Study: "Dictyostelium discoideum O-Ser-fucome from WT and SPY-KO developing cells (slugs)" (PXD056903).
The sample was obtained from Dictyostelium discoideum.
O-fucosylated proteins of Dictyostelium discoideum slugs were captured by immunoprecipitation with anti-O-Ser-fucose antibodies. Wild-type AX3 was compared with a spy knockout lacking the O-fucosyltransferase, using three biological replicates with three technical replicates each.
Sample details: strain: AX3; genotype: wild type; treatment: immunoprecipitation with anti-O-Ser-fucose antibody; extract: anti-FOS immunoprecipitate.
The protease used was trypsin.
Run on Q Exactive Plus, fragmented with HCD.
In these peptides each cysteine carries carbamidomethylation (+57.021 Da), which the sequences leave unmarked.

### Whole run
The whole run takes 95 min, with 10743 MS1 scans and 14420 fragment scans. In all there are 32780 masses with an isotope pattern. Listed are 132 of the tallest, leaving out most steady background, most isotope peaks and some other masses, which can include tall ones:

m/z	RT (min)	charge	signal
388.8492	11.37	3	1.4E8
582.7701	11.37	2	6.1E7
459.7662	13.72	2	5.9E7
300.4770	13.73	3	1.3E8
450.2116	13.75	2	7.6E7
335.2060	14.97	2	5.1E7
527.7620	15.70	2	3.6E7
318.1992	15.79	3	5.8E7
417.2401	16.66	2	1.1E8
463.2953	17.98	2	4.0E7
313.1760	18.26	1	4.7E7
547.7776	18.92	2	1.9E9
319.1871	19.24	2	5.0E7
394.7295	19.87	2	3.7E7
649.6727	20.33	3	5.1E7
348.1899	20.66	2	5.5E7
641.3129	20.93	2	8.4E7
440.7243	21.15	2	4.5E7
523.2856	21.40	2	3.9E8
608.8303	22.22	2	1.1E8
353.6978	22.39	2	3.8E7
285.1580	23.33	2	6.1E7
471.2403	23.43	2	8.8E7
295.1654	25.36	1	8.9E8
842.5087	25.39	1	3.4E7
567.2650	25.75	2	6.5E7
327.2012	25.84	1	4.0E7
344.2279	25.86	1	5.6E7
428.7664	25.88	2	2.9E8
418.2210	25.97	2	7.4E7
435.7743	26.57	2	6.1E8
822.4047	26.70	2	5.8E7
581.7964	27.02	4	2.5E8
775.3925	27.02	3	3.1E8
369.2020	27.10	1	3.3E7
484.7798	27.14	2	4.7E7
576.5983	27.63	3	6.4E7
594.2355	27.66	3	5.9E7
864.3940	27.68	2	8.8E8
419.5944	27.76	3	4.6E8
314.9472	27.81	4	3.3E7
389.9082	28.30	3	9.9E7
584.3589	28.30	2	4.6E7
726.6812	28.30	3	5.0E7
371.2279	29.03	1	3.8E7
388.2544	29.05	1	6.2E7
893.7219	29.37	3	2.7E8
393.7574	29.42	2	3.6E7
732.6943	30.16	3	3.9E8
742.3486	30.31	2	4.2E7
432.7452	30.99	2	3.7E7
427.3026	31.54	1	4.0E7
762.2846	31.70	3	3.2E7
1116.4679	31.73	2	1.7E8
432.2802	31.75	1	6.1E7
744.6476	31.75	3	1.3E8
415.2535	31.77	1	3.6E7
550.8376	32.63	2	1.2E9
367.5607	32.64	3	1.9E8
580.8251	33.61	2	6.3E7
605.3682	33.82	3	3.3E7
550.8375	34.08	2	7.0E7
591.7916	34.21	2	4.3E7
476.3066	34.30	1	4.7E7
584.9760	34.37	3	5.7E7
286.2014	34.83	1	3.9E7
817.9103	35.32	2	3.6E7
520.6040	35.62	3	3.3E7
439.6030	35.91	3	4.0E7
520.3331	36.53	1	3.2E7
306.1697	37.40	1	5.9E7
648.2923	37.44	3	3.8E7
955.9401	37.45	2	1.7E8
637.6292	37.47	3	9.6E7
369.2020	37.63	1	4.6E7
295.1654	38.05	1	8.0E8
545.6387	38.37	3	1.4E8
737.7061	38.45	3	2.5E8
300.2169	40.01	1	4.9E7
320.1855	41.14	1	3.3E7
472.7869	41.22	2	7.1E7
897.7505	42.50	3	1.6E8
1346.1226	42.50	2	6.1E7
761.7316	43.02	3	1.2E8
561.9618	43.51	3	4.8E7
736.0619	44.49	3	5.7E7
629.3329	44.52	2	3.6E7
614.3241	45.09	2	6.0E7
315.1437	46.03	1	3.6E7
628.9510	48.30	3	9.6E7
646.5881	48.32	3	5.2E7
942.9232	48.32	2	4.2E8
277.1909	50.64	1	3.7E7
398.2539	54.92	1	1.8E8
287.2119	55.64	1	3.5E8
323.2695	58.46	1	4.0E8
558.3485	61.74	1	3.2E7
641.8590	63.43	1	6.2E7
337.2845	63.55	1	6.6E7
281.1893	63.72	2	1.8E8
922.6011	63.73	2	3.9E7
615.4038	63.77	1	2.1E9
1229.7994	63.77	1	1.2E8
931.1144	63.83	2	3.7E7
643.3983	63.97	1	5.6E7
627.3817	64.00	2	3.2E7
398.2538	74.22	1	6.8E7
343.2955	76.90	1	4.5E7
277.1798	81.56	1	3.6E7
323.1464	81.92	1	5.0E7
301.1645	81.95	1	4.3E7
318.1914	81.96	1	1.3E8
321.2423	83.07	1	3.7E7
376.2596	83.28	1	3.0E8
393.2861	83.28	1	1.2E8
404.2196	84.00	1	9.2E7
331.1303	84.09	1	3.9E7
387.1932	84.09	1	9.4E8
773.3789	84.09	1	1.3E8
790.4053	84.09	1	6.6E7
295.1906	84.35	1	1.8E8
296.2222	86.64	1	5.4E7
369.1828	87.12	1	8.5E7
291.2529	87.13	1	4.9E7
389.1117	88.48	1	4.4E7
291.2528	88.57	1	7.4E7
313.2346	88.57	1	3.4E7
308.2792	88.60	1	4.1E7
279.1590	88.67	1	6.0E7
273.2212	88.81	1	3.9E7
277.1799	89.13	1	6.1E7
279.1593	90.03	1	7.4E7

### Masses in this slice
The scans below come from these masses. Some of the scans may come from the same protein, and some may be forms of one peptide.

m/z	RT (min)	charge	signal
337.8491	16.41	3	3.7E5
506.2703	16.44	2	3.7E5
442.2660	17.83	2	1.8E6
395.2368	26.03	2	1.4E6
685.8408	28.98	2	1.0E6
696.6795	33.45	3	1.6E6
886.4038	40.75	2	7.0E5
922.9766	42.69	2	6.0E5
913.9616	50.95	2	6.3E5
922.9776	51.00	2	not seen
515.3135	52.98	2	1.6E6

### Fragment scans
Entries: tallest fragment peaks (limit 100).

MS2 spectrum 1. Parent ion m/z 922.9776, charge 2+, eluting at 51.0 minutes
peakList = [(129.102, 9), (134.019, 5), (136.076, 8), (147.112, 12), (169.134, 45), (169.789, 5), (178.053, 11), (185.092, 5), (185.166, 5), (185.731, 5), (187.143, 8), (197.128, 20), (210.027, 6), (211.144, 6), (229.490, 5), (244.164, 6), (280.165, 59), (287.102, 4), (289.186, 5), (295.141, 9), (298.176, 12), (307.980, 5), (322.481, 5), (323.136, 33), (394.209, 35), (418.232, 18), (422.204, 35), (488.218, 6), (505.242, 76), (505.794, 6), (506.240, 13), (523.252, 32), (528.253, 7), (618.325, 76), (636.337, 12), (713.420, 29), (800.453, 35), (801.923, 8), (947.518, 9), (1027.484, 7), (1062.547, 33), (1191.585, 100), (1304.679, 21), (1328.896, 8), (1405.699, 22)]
Matched peaks: 147.11 (y1 +K), 289.19 (y3 +AA), 418.23 (y4 +E), 713.42 (y7 +PVV), 800.45 (y8 +S), 947.52 (y9 +F), 1062.55 (y10 +D), 1191.59 (y11 +E), 1304.68 (y12 +I), 1405.70 (y13 +T), 129.10 (y1-H2O), 323.14 (b3-NH3), 422.20 (b4-NH3), 523.25 (b5-NH3), 636.34 (b6-NH3), 1027.48 (b9-NH3), 169.13 (internal PV-CO), 185.09 (internal SP), 197.13 (internal PV), 280.17 (internal PVT-H2O), 298.18 (internal PVT)
Matches:
1) QNPVTIEDFSPVVEAAK selected as M+1 (prob. 0.99)
From: CBS domain-containing protein DDB_G0289609 (DDB_G0289609, Q54H97)

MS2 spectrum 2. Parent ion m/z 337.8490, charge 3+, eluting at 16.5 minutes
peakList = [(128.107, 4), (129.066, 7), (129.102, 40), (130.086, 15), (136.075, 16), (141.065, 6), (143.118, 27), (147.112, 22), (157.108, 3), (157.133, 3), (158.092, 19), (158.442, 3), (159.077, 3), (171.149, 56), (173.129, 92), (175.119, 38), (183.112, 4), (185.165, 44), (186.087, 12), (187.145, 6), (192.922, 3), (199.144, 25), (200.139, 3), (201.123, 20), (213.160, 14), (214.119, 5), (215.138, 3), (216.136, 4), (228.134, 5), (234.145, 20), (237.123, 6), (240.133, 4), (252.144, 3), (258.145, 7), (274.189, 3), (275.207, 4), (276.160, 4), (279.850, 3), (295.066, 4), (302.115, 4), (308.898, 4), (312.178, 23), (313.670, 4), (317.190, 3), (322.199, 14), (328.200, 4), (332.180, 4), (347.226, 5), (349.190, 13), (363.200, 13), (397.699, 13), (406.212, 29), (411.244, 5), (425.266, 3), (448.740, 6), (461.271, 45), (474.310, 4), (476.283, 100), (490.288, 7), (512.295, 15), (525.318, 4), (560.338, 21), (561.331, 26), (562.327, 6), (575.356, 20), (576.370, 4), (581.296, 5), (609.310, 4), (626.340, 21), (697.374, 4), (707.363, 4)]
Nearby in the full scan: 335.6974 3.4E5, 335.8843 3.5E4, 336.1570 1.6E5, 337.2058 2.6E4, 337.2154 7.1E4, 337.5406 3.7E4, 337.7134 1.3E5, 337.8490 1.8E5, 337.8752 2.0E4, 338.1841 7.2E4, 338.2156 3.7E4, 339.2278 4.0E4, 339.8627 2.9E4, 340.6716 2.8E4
Matched peaks: 175.12 (y1 +R), 312.18 (y2 +H), 425.27 (y3 +I), 512.30 (y4 +S), 626.34 (y5 +N), 313.67 (y5^2+), 697.37 (y6 +A), 349.19 (y6^2+), 406.21 (y7^2+ +N), 201.12 (b2 +SL), 157.11 (y1-H2O), 158.09 (y1-NH3), 609.31 (y5-NH3), 397.70 (y7-NH3^2+), 183.11 (b2-H2O), 173.13 (a2)
Matches:
1) SLNANSIHR (prob. 0.99)
From: CBS domain-containing protein DDB_G0289609 (DDB_G0289609, Q54H97)

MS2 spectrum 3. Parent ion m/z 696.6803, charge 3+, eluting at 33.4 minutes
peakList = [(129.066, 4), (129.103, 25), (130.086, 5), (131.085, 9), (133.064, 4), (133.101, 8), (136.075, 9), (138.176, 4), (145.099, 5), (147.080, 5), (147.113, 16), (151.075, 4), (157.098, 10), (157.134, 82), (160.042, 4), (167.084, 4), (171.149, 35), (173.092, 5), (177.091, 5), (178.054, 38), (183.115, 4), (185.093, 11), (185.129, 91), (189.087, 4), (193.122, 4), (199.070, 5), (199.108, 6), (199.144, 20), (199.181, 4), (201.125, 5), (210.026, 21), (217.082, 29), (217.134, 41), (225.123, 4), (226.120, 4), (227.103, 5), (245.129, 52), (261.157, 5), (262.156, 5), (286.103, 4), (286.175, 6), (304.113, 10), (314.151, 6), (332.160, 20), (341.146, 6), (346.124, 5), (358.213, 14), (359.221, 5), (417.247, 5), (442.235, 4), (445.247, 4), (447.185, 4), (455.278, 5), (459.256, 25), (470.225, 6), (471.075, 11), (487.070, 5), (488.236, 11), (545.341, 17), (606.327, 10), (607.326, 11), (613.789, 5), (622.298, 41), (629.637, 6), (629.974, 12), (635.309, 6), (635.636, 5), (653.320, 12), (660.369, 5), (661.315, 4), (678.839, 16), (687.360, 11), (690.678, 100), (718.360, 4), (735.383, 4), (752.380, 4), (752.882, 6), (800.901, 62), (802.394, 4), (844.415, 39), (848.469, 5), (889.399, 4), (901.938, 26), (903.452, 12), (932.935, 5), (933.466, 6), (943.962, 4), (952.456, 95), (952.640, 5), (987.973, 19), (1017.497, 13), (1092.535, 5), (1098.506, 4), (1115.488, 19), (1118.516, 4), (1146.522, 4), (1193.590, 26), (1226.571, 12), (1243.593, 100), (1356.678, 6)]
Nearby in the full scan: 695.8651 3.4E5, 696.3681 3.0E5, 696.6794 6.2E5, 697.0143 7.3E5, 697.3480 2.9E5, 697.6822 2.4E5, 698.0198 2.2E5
Matched peaks: 147.11 (y1 +K), 545.34 (y4 +RLE), 660.37 (y5 +D), 903.45 (y7 +NE), 1017.50 (y8 +N), 1243.59 (y10 +PE), 622.30 (y10^2+), 1356.68 (y11 +L), 678.84 (y11^2+), 752.38 (y12^2+ +F), 800.90 (y13^2+ +P), 844.42 (y14^2+ +S), 901.94 (y15^2+ +D), 952.46 (y16^2+ +T), 635.31 (y16^3+), 987.97 (y17^2+ +A), 185.13 (b2 +LA), 286.18 (b3 +T), 488.24 (b5 +DS), 129.10 (y1-H2O), 130.09 (y1-NH3), 1226.57 (y10-NH3), 613.79 (y10-NH3^2+), 470.23 (b5-H2O), 157.13 (a2), 690.68 (precursor-H2O^3+), 145.10 (internal AT-CO), 157.10 (internal SP-CO), 173.09 (internal AT), 185.09 (internal SP), 189.09 (internal TD-CO), 199.07 (internal TD-H2O), 199.11 (internal PE-CO), 217.08 (internal TD), 217.13 (internal PF-CO), 227.10 (internal PE), 245.13 (internal PF), 286.10 (internal TDS-H2O), 304.11 (internal TDS), 314.15 (internal SPF-H2O), 332.16 (internal SPF), 341.15 (internal PEN), 358.21 (internal PFL), 445.25 (internal SPFL), 447.19 (internal DSPF), 752.88 (y12^2+ isotope)
Matches:
1) LATDSPFLPENNEDRLEK (prob. 0.99)
From: CBS domain-containing protein DDB_G0289609 (DDB_G0289609, Q54H97)

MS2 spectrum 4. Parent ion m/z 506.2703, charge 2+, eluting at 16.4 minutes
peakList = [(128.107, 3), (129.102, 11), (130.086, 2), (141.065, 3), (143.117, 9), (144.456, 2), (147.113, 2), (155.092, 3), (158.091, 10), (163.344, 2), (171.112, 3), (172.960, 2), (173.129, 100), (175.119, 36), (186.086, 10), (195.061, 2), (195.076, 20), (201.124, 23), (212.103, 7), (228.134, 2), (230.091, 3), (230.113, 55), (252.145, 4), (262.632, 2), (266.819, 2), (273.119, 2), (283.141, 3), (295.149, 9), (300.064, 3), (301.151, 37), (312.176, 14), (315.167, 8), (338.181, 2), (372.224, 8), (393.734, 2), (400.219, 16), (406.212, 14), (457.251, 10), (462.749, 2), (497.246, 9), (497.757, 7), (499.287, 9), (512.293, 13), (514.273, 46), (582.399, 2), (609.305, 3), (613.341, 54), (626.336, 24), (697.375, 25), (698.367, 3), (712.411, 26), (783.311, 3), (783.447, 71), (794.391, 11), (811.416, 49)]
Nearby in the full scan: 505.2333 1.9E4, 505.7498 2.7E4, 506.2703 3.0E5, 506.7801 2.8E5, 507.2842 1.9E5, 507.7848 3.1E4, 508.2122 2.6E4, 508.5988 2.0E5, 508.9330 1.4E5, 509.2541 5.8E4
Same neutral mass as scan 2, in a different charge state and at about the same time. Recurring here: that scan's b2, y1, y2, y4, y5, y6 and y7^2+.
Matched peaks: 175.12 (y1 +R), 312.18 (y2 +H), 512.29 (y4 +SI), 626.34 (y5 +N), 697.38 (y6 +A), 811.42 (y7 +N), 406.21 (y7^2+), 462.75 (y8^2+ +L), 201.12 (b2 +SL), 315.17 (b3 +N), 158.09 (y1-NH3), 295.15 (y2-NH3), 609.31 (y5-NH3), 794.39 (y7-NH3), 173.13 (a2), 497.76 (precursor-NH3^2+), 186.09 (internal NA), 228.13 (internal LN), 273.12 (internal ANS), 338.18 (internal SIH)
Matches:
1) SLNANSIHR (prob. 0.99)
From: CBS domain-containing protein DDB_G0289609 (DDB_G0289609, Q54H97)
Apparently also in the isolation window: TQAVVGPNAR, 2+, precursor 506.78. Ions: 230.11 (b2), 301.15 (b3), 400.22 (b4), 457.25 (y4), 499.29 (b5), 514.27 (y5), 613.34 (y6), 712.41 (y7), 783.45 (y8)

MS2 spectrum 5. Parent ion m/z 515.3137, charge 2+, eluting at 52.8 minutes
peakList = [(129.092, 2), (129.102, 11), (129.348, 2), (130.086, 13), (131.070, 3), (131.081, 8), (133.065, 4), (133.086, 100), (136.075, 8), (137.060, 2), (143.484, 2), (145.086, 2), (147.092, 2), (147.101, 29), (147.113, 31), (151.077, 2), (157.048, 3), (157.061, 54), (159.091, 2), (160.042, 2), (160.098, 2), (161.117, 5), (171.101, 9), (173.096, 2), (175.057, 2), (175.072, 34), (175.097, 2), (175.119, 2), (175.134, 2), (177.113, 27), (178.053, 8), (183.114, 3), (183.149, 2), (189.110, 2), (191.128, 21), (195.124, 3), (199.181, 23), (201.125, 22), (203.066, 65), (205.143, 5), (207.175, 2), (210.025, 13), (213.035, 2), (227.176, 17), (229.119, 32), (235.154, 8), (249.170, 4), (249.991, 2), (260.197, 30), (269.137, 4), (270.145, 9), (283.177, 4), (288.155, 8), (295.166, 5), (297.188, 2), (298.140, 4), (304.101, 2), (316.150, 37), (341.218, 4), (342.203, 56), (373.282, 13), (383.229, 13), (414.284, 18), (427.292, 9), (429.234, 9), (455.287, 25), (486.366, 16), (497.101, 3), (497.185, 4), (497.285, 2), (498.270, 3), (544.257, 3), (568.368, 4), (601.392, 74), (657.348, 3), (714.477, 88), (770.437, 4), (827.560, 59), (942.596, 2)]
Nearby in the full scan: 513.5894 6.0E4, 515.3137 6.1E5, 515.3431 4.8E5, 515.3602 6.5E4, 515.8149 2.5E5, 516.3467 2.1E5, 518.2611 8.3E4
Matched peaks: 147.11 (y1 +K), 260.20 (y2 +I), 373.28 (y3 +L), 486.37 (y4 +L), 601.39 (y5 +D), 714.48 (y6 +L), 827.56 (y7 +L), 414.28 (y7^2+), 942.60 (y8 +D), 203.07 (b2 +SD), 316.15 (b3 +L), 429.23 (b4 +L), 544.26 (b5 +D), 657.35 (b6 +L), 770.44 (b7 +L), 129.10 (y1-H2O), 130.09 (y1-NH3), 298.14 (b3-H2O), 175.07 (a2), 288.16 (a3), 199.18 (internal LL-CO), 201.13 (internal DL-CO), 227.18 (internal LL), 229.12 (internal DL), 342.20 (internal DLL), 455.29 (internal LLDL)
Matches:
1) SDLLDLLIK (prob. 0.99)
From: CBS domain-containing protein DDB_G0289609 (DDB_G0289609, Q54H97)

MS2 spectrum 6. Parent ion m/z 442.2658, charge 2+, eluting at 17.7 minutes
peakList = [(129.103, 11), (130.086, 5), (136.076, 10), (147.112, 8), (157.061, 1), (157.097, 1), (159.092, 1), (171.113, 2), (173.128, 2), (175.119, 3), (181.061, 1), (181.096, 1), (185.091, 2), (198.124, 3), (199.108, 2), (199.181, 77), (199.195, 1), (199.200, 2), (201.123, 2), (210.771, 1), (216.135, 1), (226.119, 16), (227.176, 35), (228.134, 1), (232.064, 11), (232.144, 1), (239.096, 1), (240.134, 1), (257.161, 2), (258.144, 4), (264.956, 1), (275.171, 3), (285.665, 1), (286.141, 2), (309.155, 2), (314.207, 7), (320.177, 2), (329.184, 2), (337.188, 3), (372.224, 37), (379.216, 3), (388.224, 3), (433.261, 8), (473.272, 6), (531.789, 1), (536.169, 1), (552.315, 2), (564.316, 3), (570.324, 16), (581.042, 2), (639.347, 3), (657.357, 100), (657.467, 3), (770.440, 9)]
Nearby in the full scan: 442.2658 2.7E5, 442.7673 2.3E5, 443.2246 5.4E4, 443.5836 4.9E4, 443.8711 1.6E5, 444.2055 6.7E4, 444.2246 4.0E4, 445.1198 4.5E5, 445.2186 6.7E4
Matched peaks: 147.11 (y1 +K), 275.17 (y2 +Q), 372.22 (y3 +P), 473.27 (y4 +T), 570.32 (y5 +P), 285.67 (y5^2+), 657.36 (y6 +S), 329.18 (y6^2+), 770.44 (y7 +I), 227.18 (b2 +II), 314.21 (b3 +S), 129.10 (y1-H2O), 130.09 (y1-NH3), 257.16 (y2-H2O), 258.14 (y2-NH3), 228.13 (y4-H2O^2+), 552.32 (y5-H2O), 639.35 (y6-H2O), 320.18 (y6-H2O^2+), 199.18 (a2), 433.26 (precursor-H2O^2+), 157.10 (internal SP-CO), 171.11 (internal PT-CO), 173.13 (internal IS-CO), 181.10 (internal PT-H2O), 185.09 (internal SP), 198.12 (internal PQ-CO), 199.11 (internal PT), 201.12 (internal IS), 226.12 (internal PQ), 286.14 (internal SPT)
Matches:
1) IISPTPQK (prob. 0.99)
From: FHA domain-containing protein (DDB_G0280119, Q54VV1)

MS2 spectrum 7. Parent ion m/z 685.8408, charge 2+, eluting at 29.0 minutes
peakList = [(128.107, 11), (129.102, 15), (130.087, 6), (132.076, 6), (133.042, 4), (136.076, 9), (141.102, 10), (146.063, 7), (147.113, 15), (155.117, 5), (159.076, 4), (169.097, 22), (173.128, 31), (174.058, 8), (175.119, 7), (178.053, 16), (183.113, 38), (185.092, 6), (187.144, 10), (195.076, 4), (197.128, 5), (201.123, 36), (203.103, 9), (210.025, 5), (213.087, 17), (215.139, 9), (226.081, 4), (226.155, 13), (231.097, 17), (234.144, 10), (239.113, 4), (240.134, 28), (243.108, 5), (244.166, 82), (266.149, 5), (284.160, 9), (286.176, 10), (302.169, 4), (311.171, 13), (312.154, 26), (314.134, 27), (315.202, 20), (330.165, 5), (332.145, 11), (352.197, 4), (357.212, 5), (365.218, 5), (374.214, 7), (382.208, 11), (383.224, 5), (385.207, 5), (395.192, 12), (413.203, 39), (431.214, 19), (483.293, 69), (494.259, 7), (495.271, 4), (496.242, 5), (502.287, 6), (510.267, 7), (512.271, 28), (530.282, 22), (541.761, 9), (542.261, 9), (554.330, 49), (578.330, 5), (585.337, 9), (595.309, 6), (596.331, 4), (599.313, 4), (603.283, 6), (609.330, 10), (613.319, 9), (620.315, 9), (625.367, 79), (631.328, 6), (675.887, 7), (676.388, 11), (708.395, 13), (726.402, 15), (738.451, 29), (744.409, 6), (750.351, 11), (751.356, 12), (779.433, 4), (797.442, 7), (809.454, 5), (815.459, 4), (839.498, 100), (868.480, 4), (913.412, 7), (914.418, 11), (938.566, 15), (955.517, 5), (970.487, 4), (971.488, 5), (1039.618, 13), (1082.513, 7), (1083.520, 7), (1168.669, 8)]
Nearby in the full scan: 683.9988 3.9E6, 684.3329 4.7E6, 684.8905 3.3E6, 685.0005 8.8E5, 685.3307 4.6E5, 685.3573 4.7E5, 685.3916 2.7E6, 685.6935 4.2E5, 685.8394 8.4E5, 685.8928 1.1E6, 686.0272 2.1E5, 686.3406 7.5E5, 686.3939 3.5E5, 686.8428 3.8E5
Matched peaks: 147.11 (y1 +K), 234.14 (y2 +S), 585.34 (y5 +THI), 955.52 (y8 +EQL), 599.31 (y10^2+ +NQ), 174.06 (b1 +(ac)-M), 129.10 (y1-H2O), 130.09 (y1-NH3), 809.45 (y7-NH3), 146.06 (a1)
Matches:
1) (ac)-MNQEQLTHISK (prob. 0.90)
From: FHA domain-containing protein (DDB_G0280119, Q54VV1)
Apparently also in the isolation window: VTETVTIAAPAAPK, 2+, precursor 684.89. Ions: 201.12 (b2), 244.17 (y2), 315.20 (y3), 330.17 (b3), 431.21 (b4), 483.29 (y5), 530.28 (b5), 554.33 (y6), 625.37 (y7), 631.33 (b6), 738.45 (y8), 744.41 (b7), 839.50 (y9), 938.57 (y10), 1039.62 (y11)

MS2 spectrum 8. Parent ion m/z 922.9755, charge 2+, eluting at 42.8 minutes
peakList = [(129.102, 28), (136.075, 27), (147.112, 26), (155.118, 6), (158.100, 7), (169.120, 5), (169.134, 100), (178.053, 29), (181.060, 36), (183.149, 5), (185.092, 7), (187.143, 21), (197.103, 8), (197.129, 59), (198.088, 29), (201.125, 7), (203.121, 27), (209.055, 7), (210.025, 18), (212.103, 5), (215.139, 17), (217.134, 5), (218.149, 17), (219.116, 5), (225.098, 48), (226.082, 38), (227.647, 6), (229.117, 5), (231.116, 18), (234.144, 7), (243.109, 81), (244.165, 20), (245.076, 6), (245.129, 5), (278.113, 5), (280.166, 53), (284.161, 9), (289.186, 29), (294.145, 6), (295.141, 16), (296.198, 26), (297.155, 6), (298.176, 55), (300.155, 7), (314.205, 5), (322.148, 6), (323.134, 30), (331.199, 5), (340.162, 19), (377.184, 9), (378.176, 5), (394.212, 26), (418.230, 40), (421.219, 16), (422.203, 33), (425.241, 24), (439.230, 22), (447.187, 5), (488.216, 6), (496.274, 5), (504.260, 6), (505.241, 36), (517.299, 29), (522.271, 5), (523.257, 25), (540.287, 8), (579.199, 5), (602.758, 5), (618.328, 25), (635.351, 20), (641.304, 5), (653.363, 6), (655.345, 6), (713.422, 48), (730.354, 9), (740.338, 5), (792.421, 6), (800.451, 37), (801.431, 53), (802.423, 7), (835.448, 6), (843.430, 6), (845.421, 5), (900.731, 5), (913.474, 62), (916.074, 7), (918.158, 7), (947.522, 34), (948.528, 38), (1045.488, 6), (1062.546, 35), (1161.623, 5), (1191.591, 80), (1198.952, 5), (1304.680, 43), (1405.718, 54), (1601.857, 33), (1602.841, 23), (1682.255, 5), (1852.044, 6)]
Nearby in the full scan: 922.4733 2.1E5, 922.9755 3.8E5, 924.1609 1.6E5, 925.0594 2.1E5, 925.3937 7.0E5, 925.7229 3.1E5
Matched peaks: 147.11 (y1 +K), 218.15 (y2 +A), 289.19 (y3 +A), 418.23 (y4 +E), 517.30 (y5 +V), 713.42 (y7 +PV), 800.45 (y8 +S), 947.52 (y9 +F), 1062.55 (y10 +D), 1191.59 (y11 +E), 1304.68 (y12 +I), 1405.72 (y13 +T), 1601.86 (y15 +PV), 801.43 (y15^2+), 243.11 (b2 +QN), 340.16 (b3 +P), 439.23 (b4 +V), 653.36 (b6 +TI), 129.10 (y1-H2O), 201.13 (y2-NH3), 792.42 (y15-H2O^2+), 225.10 (b2-H2O), 226.08 (b2-NH3), 322.15 (b3-H2O), 323.13 (b3-NH3), 421.22 (b4-H2O), 422.20 (b4-NH3), 522.27 (b5-H2O), 523.26 (b5-NH3), 635.35 (b6-H2O), 913.47 (precursor-H2O^2+), 169.13 (internal PV-CO), 185.09 (internal SP), 187.14 (internal TI-CO), 197.13 (internal PV), 212.10 (internal NP), 215.14 (internal TI), 229.12 (internal VE), 245.08 (internal ED), 280.17 (internal PVT-H2O), 284.16 (internal SPV), 296.20 (internal PVV), 298.18 (internal PVT), 300.16 (internal VEA), 314.21 (internal VTI), 425.24 (internal PVVE), 447.19 (internal DFSP), 496.27 (internal PVVEA), 948.53 (y9 isotope)
Matches:
1) QNPVTIEDFSPVVEAAK selected as M+1 (prob. 0.99)
From: CBS domain-containing protein DDB_G0289609 (DDB_G0289609, Q54H97)

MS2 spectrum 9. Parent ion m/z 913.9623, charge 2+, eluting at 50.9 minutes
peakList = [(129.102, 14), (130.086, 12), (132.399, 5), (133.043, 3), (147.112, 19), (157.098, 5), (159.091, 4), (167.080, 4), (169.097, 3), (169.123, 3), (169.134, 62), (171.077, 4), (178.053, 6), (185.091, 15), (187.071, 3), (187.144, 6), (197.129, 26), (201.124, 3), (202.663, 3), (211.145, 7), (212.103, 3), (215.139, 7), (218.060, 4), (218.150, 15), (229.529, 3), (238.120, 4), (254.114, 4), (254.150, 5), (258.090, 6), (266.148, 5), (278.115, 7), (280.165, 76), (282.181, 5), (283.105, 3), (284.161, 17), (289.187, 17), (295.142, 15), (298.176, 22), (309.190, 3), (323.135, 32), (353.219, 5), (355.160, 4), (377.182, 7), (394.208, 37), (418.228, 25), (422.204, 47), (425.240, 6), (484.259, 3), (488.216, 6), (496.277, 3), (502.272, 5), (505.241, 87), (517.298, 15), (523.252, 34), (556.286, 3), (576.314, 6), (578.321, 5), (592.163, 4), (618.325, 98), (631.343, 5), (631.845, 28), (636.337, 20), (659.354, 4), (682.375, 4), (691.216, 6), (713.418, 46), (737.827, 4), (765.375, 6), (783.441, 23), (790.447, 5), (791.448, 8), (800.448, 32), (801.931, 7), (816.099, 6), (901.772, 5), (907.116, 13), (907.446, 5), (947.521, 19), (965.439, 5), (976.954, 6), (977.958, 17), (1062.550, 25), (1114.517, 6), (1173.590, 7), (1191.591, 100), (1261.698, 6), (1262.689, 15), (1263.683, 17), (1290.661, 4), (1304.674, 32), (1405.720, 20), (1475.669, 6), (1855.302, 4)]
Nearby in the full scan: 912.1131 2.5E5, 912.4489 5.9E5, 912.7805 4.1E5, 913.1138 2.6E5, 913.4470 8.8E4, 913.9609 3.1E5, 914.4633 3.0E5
Matched peaks: 147.11 (y1 +K), 218.15 (y2 +A), 289.19 (y3 +A), 418.23 (y4 +E), 517.30 (y5 +V), 713.42 (y7 +PV), 800.45 (y8 +S), 947.52 (y9 +F), 1062.55 (y10 +D), 1191.59 (y11 +E), 1304.67 (y12 +I), 1405.72 (y13 +T), 323.14 (b3 +(pyro)-QNP), 422.20 (b4 +V), 523.25 (b5 +T), 636.34 (b6 +I), 765.38 (b7 +E), 1114.52 (b10 +DFS), 129.10 (y1-H2O), 130.09 (y1-NH3), 201.12 (y2-NH3), 1173.59 (y11-H2O), 505.24 (b5-H2O), 618.33 (b6-H2O), 295.14 (a3), 394.21 (a4), 157.10 (internal SP-CO), 167.08 (internal SP-H2O), 169.13 (internal PV-CO), 185.09 (internal SP), 187.14 (internal TI-CO), 197.13 (internal PV), 212.10 (internal NP), 215.14 (internal TI), 266.15 (internal SPV-H2O), 280.17 (internal PVT-H2O), 284.16 (internal SPV), 298.18 (internal PVT), 425.24 (internal PVVE), 496.28 (internal PVVEA)
Matches:
1) (pyro)-QNPVTIEDFSPVVEAAK (prob. 0.99)
From: CBS domain-containing protein DDB_G0289609 (DDB_G0289609, Q54H97)

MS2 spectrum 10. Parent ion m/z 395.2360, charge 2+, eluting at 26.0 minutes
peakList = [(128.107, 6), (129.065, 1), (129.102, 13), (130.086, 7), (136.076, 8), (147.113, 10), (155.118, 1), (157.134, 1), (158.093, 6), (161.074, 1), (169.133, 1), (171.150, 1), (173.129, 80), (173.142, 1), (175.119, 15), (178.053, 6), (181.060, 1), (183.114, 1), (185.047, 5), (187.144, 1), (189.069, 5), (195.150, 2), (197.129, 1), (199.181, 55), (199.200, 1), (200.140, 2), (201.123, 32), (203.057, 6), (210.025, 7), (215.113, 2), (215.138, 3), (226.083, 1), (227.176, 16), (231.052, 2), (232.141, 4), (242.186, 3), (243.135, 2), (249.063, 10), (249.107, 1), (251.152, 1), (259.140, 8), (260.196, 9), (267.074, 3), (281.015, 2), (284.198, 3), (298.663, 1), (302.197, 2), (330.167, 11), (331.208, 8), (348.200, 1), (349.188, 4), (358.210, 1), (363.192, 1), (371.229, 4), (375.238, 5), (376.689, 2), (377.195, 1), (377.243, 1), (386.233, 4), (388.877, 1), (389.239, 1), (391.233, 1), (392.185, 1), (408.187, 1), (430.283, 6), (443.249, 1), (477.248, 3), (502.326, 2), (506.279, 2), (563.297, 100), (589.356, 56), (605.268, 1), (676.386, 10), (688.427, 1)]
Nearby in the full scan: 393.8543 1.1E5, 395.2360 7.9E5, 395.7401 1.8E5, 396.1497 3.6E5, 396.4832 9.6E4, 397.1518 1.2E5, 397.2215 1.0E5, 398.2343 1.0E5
Matched peaks: 175.12 (y1 +R), 375.24 (y3 +VT), 506.28 (y4 +M), 563.30 (y5 +G), 676.39 (y6 +I), 227.18 (b2 +LI), 284.20 (b3 +G), 158.09 (y1-NH3), 259.14 (y2-NH3), 358.21 (y3-NH3), 199.18 (a2), 386.23 (precursor-H2O^2+)
Matches:
1) LIGMVTR (prob. 0.70)
2) something unlisted (prob. 0.30)
From: CBS domain-containing protein DDB_G0289609 (DDB_G0289609, Q54H97), if the peptide is right

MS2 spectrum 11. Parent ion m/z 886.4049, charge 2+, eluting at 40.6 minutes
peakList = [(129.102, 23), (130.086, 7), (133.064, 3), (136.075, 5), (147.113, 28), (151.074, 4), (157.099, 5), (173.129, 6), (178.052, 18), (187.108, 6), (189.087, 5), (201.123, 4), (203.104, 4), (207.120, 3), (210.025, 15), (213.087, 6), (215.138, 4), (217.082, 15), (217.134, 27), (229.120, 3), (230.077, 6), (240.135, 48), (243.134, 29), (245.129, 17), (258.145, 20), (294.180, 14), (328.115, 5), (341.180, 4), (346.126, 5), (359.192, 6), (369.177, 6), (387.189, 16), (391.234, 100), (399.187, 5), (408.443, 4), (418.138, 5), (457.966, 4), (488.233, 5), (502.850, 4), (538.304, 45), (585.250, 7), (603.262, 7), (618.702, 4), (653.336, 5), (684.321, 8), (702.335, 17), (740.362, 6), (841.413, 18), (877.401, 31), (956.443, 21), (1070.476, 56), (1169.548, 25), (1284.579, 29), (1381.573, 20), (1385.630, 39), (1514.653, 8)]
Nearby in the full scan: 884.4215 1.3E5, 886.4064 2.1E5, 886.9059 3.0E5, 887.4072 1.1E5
Matched peaks: 147.11 (y1 +K), 294.18 (y2 +F), 391.23 (y3 +P), 538.30 (y4 +F), 653.34 (y5 +D), 740.36 (y6 +S), 841.41 (y7 +T), 956.44 (y8 +D), 1070.48 (y9 +N), 1169.55 (y10 +V), 1284.58 (y11 +D), 1385.63 (y12 +T), 1514.65 (y13 +E), 258.15 (b3 +GSL), 387.19 (b4 +E), 488.23 (b5 +T), 603.26 (b6 +D), 702.34 (b7 +V), 1381.57 (b13), 129.10 (y1-H2O), 130.09 (y1-NH3), 240.14 (b3-H2O), 369.18 (b4-H2O), 585.25 (b6-H2O), 684.32 (b7-H2O), 359.19 (a4), 877.40 (precursor-H2O^2+), 173.13 (internal SL-CO), 189.09 (internal TS), 201.12 (internal SL), 215.14 (internal LE-CO), 217.08 (internal TD), 217.13 (internal FP-CO), 230.08 (internal ND), 243.13 (internal LE), 245.13 (internal FP), 328.12 (internal ETD-H2O), 346.13 (internal ETD)
Matches:
1) GSLETDVNDTSDFPFK (prob. 0.99)
From: FHA domain-containing protein (DDB_G0280119, Q54VV1)

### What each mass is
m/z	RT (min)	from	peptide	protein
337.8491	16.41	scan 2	SLNANSIHR	DDB_G0289609
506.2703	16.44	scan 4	SLNANSIHR	DDB_G0289609
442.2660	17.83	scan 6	IISPTPQK	FHA domain-containing protein (Q54VV1)
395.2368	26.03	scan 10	LIGMVTR (uncertain)	DDB_G0289609, if the peptide is right
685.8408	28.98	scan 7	(ac)-MNQEQLTHISK	FHA domain-containing protein (Q54VV1)
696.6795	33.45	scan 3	LATDSPFLPENNEDRLEK	DDB_G0289609
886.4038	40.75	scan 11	GSLETDVNDTSDFPFK	FHA domain-containing protein (Q54VV1)
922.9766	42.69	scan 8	QNPVTIEDFSPVVEAAK selected as M+1	DDB_G0289609
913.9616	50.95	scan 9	(pyro)-QNPVTIEDFSPVVEAAK	DDB_G0289609
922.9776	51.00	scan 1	QNPVTIEDFSPVVEAAK selected as M+1	DDB_G0289609
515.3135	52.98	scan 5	SDLLDLLIK	DDB_G0289609

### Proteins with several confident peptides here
- Scans 1, 2, 3, 4, 5, 8 and 9: 4 peptides of CBS domain-containing protein DDB_G0289609 (DDB_G0289609, Q54H97). These scans cover residues 28-36, 57-74, 86-102 and 128-136 of its 145 residues. Scan 10 may belong here too.
- Scans 6, 7 and 11: 3 peptides of FHA domain-containing protein (DDB_G0280119, Q54VV1). These scans cover residues 1-11, 62-77 and 84-91 of its 1201 residues.